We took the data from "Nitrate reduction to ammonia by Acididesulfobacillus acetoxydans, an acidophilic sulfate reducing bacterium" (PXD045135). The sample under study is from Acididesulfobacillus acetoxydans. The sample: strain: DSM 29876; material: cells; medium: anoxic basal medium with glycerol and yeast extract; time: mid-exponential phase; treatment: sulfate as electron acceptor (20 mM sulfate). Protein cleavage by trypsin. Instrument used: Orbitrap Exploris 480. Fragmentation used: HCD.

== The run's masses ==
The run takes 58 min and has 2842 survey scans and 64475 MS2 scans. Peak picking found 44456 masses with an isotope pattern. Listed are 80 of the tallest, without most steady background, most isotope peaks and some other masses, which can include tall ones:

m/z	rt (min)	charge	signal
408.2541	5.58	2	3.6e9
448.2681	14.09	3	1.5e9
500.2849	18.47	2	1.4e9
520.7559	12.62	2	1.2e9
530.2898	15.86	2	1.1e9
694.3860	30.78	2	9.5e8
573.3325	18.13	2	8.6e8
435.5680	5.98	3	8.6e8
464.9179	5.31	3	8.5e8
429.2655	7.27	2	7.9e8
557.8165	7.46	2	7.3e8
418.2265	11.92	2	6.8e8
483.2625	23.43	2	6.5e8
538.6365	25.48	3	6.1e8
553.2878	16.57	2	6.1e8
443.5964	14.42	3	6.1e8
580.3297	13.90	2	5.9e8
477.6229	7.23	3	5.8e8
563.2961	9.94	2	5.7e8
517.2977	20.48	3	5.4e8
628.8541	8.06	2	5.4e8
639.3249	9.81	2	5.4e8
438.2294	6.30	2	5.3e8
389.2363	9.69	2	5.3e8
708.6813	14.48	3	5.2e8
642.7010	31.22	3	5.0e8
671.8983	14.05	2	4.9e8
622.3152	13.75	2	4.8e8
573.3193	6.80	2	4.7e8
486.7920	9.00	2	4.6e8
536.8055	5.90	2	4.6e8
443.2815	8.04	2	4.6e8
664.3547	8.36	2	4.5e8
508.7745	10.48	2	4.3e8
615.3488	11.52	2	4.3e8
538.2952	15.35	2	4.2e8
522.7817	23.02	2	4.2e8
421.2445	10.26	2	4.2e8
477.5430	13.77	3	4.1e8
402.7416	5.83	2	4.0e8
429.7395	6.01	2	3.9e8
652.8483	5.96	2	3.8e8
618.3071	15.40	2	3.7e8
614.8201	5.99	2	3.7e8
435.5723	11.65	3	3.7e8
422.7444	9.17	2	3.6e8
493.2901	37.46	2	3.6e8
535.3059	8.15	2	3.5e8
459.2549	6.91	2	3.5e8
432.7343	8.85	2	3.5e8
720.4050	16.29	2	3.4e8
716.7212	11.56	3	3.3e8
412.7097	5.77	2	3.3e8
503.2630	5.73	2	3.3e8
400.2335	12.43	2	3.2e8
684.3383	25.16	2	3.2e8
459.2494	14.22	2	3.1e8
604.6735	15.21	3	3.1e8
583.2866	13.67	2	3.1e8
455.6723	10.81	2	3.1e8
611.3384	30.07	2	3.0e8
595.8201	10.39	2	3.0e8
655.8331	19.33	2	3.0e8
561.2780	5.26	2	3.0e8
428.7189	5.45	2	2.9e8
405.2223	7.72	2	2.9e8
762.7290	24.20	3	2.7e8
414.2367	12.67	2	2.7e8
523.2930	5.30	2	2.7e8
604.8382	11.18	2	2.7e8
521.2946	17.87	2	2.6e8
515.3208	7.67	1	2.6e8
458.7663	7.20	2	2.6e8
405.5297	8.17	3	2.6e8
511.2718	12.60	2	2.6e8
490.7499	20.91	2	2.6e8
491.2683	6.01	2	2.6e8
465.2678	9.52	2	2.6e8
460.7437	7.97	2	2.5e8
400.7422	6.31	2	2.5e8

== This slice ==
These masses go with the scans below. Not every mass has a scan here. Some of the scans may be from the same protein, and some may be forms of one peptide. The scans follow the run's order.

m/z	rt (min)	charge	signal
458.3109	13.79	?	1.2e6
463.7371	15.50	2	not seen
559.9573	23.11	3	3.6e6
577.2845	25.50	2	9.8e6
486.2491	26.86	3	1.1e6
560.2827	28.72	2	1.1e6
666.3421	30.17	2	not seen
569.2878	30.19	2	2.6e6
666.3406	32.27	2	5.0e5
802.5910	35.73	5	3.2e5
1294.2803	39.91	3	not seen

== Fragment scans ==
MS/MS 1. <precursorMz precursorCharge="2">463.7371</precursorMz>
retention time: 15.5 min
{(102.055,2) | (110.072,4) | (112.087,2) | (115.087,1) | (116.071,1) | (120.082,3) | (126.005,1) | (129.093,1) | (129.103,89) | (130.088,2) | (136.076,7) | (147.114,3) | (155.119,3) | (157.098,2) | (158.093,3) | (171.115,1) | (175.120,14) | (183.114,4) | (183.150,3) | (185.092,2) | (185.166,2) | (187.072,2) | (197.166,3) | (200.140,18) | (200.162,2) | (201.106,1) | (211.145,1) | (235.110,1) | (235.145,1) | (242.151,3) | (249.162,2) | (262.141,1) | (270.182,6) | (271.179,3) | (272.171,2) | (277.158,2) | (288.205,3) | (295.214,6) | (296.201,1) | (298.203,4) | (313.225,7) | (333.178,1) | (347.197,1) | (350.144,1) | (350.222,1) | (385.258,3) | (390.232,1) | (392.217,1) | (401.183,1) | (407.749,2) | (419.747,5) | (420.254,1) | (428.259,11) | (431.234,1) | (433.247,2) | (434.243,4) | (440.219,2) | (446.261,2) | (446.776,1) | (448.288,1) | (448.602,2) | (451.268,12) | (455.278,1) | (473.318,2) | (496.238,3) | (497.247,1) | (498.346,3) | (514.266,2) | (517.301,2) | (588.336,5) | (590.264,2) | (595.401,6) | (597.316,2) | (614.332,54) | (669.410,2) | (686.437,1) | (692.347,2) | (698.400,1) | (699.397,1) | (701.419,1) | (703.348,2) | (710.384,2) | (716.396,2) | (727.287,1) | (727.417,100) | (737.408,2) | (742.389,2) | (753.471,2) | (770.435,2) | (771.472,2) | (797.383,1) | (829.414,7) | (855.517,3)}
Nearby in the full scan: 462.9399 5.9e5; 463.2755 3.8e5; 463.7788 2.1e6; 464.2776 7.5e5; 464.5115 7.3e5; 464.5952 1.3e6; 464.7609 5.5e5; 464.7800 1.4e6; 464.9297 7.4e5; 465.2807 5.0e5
Best candidate: PSFVYADK
Est. probability: 0.90
Protein: Adenylyl-sulfate reductase (DEACI_0464, A0A8S0Y1R2)
Peak annotations: 147.114 y1, 262.141 y2, 333.178 y3, 496.238 y4, 742.389 y6, 829.414 y7, 185.092 b2, 431.234 b4, 129.103 y1-H2O, 130.088 y1-NH3, 157.098 a2, 120.082 imm F, 136.076 imm Y
Apparently also in the isolation window: AKLYYLR (2+), giving 175.120 y1, 200.140 b2, 288.205 y2, 313.225 b3, 451.268 y3, 614.332 y4, 727.417 y5, 855.517 y6

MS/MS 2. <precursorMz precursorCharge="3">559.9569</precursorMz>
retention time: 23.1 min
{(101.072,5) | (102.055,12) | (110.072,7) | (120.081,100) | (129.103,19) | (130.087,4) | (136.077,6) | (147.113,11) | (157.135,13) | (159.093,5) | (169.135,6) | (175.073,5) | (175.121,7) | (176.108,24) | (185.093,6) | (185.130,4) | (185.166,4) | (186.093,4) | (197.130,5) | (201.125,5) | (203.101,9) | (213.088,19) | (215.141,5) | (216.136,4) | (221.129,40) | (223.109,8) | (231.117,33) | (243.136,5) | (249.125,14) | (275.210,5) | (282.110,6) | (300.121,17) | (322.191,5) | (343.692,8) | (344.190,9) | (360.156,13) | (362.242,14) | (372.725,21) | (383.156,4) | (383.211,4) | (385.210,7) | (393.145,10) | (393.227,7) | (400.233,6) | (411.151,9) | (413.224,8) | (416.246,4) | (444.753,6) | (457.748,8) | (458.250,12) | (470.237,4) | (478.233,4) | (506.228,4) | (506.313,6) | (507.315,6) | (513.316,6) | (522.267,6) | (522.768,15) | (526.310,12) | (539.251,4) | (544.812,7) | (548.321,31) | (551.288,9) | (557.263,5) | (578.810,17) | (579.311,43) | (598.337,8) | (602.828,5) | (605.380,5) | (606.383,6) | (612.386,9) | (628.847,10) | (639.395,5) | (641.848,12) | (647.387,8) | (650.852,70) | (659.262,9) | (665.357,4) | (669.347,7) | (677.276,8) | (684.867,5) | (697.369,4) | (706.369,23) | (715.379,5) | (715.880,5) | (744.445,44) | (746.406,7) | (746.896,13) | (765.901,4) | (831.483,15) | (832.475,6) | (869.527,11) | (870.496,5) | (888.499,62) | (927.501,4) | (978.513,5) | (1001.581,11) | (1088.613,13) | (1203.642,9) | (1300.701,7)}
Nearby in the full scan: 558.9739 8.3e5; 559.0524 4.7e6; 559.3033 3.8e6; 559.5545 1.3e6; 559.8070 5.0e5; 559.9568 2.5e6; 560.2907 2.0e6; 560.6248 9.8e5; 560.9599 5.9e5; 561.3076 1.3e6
Best candidate: FTEPDSLGSPVWSKK
Est. probability: 0.99
Protein: Adenylyl-sulfate reductase (DEACI_0464, A0A8S0Y1R2)
Peak annotations: 147.113 y1, 275.210 y2, 362.242 y3, 548.321 y4, 647.387 y5, 744.445 y6, 372.725 y6++, 831.483 y7, 416.246 y7++, 888.499 y8, 444.753 y8++, 1001.581 y9, 1088.613 y10, 544.812 y10++, 1203.642 y11, 1300.701 y12, 650.852 y12++, 715.379 y13++, 765.901 y14++, 249.125 b2, 677.276 b6, 129.103 y1-H2O, 130.087 y1-NH3, 870.496 y8-H2O, 641.848 y12-H2O++, 706.369 y13-H2O++, 231.117 b2-H2O, 360.156 b3-H2O, 659.262 b6-H2O, 221.129 a2, 169.135 int. PV-CO, 185.093 int. SP, 197.130 int. PV, 201.125 int. SL, 213.088 int. PD, 216.136 int. SK, 282.110 int. PDS-H2O, 300.121 int. PDS, 383.211 int. PVW, 557.263 int. PDSLGS, 598.337 int. PVWSK, 102.055 imm E, 120.081 imm F, 159.093 imm W, 715.880 y13++ isotope

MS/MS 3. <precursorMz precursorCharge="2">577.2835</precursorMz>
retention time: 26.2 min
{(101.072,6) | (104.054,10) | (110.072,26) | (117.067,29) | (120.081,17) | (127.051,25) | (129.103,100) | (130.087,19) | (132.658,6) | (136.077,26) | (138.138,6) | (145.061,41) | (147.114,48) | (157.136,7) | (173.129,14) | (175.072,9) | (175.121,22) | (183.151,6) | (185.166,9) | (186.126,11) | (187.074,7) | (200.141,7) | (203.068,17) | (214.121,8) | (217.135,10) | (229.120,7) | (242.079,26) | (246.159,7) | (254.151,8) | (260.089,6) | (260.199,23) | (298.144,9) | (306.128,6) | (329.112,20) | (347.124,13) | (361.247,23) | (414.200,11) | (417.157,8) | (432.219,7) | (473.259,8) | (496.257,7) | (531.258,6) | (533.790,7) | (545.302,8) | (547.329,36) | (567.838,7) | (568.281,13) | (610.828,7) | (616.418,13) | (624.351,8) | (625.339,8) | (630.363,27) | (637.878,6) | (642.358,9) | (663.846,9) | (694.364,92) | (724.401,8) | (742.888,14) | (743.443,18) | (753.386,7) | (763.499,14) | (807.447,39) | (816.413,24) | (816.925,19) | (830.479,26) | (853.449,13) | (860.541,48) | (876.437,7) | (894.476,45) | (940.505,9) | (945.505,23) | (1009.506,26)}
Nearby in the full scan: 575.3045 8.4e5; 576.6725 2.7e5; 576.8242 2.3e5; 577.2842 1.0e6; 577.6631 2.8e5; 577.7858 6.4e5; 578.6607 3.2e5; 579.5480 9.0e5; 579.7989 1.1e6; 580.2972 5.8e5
Best candidate: GSDSIM[Oxidation]WTLK
Est. probability: 0.99
Protein: Adenylyl-sulfate reductase (DEACI_0464, A0A8S0Y1R2)
Peak annotations: 147.114 y1, 260.199 y2, 361.247 y3, 547.329 y4, 694.364 y5, 807.447 y6, 894.476 y7, 1009.506 y8, 145.061 b2, 260.089 b3, 347.124 b4, 129.103 y1-H2O, 130.087 y1-NH3, 630.363 y5-CH4SO, 830.479 y7-CH4SO, 945.505 y8-CH4SO, 496.257 y8-H2O++, 127.051 b2-H2O, 242.079 b3-H2O, 329.112 b4-H2O, 117.067 a2, 568.281 precursor-H2O++, 175.072 int. SD-CO, 203.068 int. SD, 104.054 imm M

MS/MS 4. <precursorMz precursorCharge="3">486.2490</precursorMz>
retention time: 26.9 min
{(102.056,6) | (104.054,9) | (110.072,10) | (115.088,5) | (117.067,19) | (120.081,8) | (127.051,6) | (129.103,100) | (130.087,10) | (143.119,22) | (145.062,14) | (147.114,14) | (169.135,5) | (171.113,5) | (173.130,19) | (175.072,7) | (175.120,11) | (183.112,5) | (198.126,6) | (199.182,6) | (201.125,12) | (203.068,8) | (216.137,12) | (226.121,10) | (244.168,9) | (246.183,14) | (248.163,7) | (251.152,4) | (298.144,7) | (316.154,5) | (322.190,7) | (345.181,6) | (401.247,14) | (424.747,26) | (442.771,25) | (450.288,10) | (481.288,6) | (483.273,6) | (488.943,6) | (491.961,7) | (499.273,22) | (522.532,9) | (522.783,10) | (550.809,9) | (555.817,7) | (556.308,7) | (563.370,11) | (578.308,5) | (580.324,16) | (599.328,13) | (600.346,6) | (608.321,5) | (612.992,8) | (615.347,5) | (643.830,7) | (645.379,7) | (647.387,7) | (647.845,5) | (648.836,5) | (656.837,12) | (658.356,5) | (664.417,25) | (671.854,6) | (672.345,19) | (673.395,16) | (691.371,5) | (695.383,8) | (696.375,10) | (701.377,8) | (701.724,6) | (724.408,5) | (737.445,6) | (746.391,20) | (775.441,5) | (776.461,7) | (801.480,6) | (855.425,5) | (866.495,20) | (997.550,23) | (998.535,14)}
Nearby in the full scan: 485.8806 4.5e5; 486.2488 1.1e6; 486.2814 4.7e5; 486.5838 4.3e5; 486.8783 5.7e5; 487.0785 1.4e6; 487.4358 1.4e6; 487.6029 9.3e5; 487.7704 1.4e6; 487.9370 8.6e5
Relative to scan 3, the neutral mass is about 303.17 Da heavier. The peaks in common include scan 3's b2. Shifted by that mass: that scan's y1 to 450.288 (y3 here), y2 to 563.370 (y4 here), y3 to 664.417 (y5 here), y5 to 997.550 (y7 here).
Best candidate: GSDSIM[Oxidation]WTLKFR
Est. probability: 0.85
Also possible: GSDSIMW[Oxidation]TLKFR - 0.15
The fragments leave the site open.
Protein: Adenylyl-sulfate reductase (DEACI_0464, A0A8S0Y1R2)
Peak annotations (first sequence): 175.120 y1, 322.190 y2, 450.288 y3, 563.370 y4, 664.417 y5, 997.550 y7, 499.273 y7++, 555.817 y8++, 599.328 y9++, 656.837 y10++, 145.062 b2, 647.387 y5-NH3, 647.845 y10-H2O++, 127.051 b2-H2O, 117.067 a2, 298.144 int. DSI-H2O, 316.154 int. DSI, 104.054 imm M, 120.081 imm F

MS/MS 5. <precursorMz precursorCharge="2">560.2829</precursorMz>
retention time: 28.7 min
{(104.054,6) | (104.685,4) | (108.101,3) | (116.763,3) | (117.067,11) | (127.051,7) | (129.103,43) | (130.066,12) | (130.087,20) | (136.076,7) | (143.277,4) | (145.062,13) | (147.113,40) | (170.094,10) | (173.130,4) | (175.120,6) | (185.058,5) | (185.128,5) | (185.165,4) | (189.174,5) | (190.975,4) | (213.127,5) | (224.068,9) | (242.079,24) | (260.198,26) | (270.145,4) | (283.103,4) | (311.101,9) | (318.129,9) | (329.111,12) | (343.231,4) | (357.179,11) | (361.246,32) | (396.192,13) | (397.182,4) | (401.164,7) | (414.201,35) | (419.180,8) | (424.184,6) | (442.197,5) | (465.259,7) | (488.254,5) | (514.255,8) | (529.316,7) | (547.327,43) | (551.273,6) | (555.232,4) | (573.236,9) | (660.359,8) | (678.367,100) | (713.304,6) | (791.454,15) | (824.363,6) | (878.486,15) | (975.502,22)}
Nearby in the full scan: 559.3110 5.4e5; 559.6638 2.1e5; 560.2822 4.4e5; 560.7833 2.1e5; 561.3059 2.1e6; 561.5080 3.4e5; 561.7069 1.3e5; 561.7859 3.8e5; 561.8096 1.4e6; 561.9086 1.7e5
Compared with scan 3, this peptide measures about 34.00 Da lighter. Shared peaks include that scan's b2, y1, y2, y3 and y4. Moved by the same mass: that scan's y8 to 975.502.
Best candidate: GSD[Dehydrated]SIMWTLK
Est. probability: 0.90
Protein: Adenylyl-sulfate reductase (DEACI_0464, A0A8S0Y1R2)
Peak annotations: 147.113 y1, 260.198 y2, 361.246 y3, 547.327 y4, 678.367 y5, 791.454 y6, 878.486 y7, 975.502 y8, 488.254 y8++, 145.062 b2, 242.079 b3, 329.111 b4, 442.197 b5, 573.236 b6, 129.103 y1-H2O, 130.087 y1-NH3, 529.316 y4-H2O, 660.359 y5-H2O, 127.051 b2-H2O, 224.068 b3-H2O, 311.101 b4-H2O, 424.184 b5-H2O, 555.232 b6-H2O, 117.067 a2, 414.201 a5, 551.273 precursor-H2O++, 185.058 int. SD[Dehydrated], 318.129 int. MW, 401.164 int. MWT-H2O, 419.180 int. MWT, 104.054 imm M

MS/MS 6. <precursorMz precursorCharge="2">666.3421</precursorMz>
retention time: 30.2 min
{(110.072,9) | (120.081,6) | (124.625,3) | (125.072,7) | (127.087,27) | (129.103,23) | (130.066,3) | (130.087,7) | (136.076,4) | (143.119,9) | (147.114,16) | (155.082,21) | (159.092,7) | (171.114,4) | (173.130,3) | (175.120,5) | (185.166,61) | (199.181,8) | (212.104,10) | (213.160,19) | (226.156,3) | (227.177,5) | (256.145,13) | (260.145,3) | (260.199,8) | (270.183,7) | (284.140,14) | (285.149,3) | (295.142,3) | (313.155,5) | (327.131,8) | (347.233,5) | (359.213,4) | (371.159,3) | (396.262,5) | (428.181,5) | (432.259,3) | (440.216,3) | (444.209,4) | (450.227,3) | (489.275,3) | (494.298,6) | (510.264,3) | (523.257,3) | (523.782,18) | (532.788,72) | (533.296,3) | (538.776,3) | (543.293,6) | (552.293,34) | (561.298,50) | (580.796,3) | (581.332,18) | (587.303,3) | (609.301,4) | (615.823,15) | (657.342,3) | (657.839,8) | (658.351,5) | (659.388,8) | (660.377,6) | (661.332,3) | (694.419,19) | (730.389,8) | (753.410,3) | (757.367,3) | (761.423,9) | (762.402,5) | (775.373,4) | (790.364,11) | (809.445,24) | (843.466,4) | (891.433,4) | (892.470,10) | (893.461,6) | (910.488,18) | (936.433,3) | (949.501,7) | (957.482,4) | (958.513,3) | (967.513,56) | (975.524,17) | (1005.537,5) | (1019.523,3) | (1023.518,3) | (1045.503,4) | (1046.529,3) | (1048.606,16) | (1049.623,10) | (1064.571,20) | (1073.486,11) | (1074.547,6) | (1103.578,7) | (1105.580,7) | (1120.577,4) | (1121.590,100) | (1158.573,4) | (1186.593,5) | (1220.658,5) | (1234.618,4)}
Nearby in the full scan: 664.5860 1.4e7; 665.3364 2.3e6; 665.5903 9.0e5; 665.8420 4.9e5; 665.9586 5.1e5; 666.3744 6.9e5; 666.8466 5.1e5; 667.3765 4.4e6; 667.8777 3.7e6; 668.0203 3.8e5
Best candidate: PNDLMTLDKER
Est. probability: 0.85
Also possible: another sequence or form - 0.15
Protein: Adenylyl-sulfate reductase (DEACI_0464, A0A8S0Y1R2)
Peak annotations: 175.120 y1, 432.259 y3, 660.377 y5, 761.423 y6, 892.470 y7, 1005.537 y8, 1120.577 y9, 1234.618 y10, 212.104 b2, 327.131 b3, 440.216 b4, 609.301 y10-NH3++, 657.342 precursor-H2O++

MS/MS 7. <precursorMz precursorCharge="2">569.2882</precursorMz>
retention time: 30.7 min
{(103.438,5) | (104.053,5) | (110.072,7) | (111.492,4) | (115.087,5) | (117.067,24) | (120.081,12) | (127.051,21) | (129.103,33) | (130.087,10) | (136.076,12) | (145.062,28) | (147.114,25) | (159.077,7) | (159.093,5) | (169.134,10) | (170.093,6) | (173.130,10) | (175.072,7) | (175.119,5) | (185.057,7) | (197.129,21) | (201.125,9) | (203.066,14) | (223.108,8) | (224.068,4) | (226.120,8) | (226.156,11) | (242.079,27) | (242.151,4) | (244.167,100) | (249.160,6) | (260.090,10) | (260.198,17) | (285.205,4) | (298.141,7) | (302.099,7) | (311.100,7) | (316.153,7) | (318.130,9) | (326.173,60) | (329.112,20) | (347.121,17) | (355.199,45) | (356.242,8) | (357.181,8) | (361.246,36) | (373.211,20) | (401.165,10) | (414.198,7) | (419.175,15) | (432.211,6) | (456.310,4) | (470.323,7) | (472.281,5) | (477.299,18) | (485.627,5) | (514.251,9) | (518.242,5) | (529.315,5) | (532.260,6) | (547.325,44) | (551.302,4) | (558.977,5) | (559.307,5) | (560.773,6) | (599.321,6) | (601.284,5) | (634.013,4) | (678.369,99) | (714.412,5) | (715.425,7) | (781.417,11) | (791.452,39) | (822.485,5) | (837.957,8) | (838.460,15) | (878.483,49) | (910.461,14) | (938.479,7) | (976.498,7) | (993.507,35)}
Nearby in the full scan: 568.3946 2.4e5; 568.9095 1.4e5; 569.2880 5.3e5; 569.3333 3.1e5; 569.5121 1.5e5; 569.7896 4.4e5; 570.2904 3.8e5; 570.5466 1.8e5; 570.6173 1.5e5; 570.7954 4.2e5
Against scan 3, the neutral mass is about 15.99 Da lighter. Shared peaks include that scan's b2, b3, b4, y1, y2, y3 and y4. Moved by the same mass: that scan's y5 to 678.369, y6 to 791.452, y7 to 878.483, y8 to 993.507.
Best candidate: GSDSIMWTLK
Est. probability: 0.99
Protein: Adenylyl-sulfate reductase (DEACI_0464, A0A8S0Y1R2)
Peak annotations: 147.114 y1, 260.198 y2, 361.246 y3, 547.325 y4, 678.369 y5, 791.452 y6, 878.483 y7, 993.507 y8, 145.062 b2, 260.090 b3, 347.121 b4, 129.103 y1-H2O, 130.087 y1-NH3, 529.315 y4-H2O, 532.260 y9-NH3++, 127.051 b2-H2O, 242.079 b3-H2O, 329.112 b4-H2O, 117.067 a2, 560.773 precursor-NH3++, 173.130 int. SI-CO, 175.072 int. SD-CO, 185.057 int. SD-H2O, 201.125 int. SI, 203.066 int. SD, 298.141 int. DSI-H2O, 316.153 int. DSI, 318.130 int. MW, 401.165 int. MWT-H2O, 419.175 int. MWT, 518.242 int. SIMW, 104.053 imm M, 159.093 imm W

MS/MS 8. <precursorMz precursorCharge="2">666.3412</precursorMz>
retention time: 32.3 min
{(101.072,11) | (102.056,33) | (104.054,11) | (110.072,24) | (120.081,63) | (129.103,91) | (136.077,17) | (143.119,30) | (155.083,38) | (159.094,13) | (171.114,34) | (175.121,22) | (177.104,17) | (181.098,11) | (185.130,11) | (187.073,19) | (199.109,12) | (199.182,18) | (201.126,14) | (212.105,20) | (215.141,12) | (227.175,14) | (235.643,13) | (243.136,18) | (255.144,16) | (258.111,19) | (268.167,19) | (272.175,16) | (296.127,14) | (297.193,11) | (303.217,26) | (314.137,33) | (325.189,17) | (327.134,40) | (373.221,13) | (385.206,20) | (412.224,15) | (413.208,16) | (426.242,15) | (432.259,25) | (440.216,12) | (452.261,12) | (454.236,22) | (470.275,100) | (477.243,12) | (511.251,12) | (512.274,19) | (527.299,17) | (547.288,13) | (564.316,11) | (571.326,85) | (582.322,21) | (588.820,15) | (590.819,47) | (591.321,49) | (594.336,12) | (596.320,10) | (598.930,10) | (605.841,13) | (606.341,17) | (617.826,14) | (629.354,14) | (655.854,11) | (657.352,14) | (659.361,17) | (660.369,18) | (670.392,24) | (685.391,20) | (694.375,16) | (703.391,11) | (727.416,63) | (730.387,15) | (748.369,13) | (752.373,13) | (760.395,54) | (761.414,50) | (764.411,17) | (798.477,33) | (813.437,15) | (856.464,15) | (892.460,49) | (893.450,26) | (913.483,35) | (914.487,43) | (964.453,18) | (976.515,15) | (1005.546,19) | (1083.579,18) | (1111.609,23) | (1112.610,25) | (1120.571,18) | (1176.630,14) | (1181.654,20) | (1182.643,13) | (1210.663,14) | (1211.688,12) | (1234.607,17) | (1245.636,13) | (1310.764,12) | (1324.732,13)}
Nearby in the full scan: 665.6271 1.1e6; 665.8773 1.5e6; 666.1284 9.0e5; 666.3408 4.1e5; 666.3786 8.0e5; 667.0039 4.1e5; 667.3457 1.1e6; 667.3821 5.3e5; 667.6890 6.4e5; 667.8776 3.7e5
The same precursor as scan 6, but 2 min later. The peaks in common include that scan's y1, y3, y5, y6, y7, y8, y9 and y10.
Best candidate: PNDLMTLDKER
Est. probability: 0.90
Protein: Adenylyl-sulfate reductase (DEACI_0464, A0A8S0Y1R2)
Peak annotations: 175.121 y1, 432.259 y3, 547.288 y4, 660.369 y5, 761.414 y6, 892.460 y7, 1005.546 y8, 1120.571 y9, 1234.607 y10, 212.105 b2, 327.134 b3, 440.216 b4, 412.224 a4, 102.056 imm E, 104.054 imm M

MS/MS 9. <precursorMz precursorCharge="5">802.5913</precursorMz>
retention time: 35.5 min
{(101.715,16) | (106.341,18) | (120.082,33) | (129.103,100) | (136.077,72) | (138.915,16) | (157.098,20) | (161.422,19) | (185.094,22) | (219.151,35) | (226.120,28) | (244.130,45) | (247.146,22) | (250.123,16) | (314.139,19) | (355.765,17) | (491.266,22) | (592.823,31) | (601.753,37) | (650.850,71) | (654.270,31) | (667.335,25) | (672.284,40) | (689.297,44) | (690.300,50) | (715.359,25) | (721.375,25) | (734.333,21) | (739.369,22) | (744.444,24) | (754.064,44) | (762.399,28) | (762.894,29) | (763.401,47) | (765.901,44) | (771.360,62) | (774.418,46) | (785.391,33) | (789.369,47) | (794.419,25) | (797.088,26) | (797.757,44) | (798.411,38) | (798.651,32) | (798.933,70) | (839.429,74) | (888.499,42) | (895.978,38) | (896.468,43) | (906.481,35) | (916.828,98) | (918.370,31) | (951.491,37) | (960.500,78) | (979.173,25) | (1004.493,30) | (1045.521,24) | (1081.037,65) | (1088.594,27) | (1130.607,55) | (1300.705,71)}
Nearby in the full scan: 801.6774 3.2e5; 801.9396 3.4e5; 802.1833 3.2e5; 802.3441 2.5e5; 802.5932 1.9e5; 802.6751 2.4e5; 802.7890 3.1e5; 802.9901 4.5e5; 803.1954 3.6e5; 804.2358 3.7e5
Compared with scan 2, the neutral mass is about 2331.07 Da heavier. Shared peaks include scan 2's y6, y8, y12, y12++ and y14++.
Best candidate: TTEEGTAVPDGGYAQGGDINGVELFTEPDSLGSPVWSKK
Est. probability: 0.90
Protein: Adenylyl-sulfate reductase (DEACI_0464, A0A8S0Y1R2)
Peak annotations: 744.444 y6, 888.499 y8, 1300.705 y12, 650.850 y12++, 765.901 y14++, 839.429 y15++, 895.978 y16++, 960.500 y17++, 690.300 b7, 789.369 b8, 129.103 y1-H2O, 951.491 y17-H2O++, 185.094 b2-H2O, 314.139 b3-H2O, 672.284 b7-H2O, 771.360 b8-H2O, 120.082 imm F, 136.077 imm Y

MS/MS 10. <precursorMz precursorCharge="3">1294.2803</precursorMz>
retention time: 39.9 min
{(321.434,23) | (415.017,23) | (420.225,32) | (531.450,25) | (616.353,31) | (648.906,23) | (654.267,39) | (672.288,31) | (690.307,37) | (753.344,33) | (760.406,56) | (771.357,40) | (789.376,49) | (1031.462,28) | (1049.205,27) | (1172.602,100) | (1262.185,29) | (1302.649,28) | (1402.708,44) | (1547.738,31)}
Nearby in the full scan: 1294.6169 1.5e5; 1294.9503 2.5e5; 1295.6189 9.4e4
Compared with scan 9, this peptide measures about 128.10 Da lighter. The peaks in common include that scan's b7 and b8. Shifted by that mass: scan 9's y6 to 616.353 (y5 here), y8 to 760.406 (y7 here), y12 to 1172.602 (y11 here).
Best candidate: TTEEGTAVPDGGYAQGGDINGVELFTEPDSLGSPVWSK
Est. probability: 0.60
Also possible: another sequence or form - 0.40
Protein: Adenylyl-sulfate reductase (DEACI_0464, A0A8S0Y1R2), if the peptide is right
Peak annotations: 420.225 y3, 616.353 y5, 760.406 y7, 1172.602 y11, 1402.708 y13, 690.307 b7, 789.376 b8, 672.288 b7-H2O, 771.357 b8-H2O

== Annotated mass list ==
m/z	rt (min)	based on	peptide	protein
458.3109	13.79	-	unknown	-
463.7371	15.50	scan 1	PSFVYADK	Adenylyl-sulfate reductase (A0A8S0Y1R2)
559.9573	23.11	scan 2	FTEPDSLGSPVWSKK	Adenylyl-sulfate reductase (A0A8S0Y1R2)
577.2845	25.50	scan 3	GSDSIM[Oxidation]WTLK	Adenylyl-sulfate reductase (A0A8S0Y1R2)
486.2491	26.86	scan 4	GSDSIM[Oxidation]WTLKFR (site uncertain)	Adenylyl-sulfate reductase (A0A8S0Y1R2)
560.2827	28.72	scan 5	GSD[Dehydrated]SIMWTLK	Adenylyl-sulfate reductase (A0A8S0Y1R2)
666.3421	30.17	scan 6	PNDLMTLDKER	Adenylyl-sulfate reductase (A0A8S0Y1R2)
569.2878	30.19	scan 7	GSDSIMWTLK	Adenylyl-sulfate reductase (A0A8S0Y1R2)
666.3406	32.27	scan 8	PNDLMTLDKER	Adenylyl-sulfate reductase (A0A8S0Y1R2)
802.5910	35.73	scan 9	TTEEGTAVPDGGYAQGGDINGVELFTEPDSLGSPVWSKK	Adenylyl-sulfate reductase (A0A8S0Y1R2)
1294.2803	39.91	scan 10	TTEEGTAVPDGGYAQGGDINGVELFTEPDSLGSPVWSK (uncertain)	Adenylyl-sulfate reductase (A0A8S0Y1R2), if the peptide is right

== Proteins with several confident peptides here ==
- Scans 1, 2, 3, 4, 5, 6, 7, 8 and 9: 6 peptides of Adenylyl-sulfate reductase (DEACI_0464, A0A8S0Y1R2). These scans cover residues 2-9, 26-36, 82-93 and 106-144 of its 146 residues. Scan 10 may belong here too.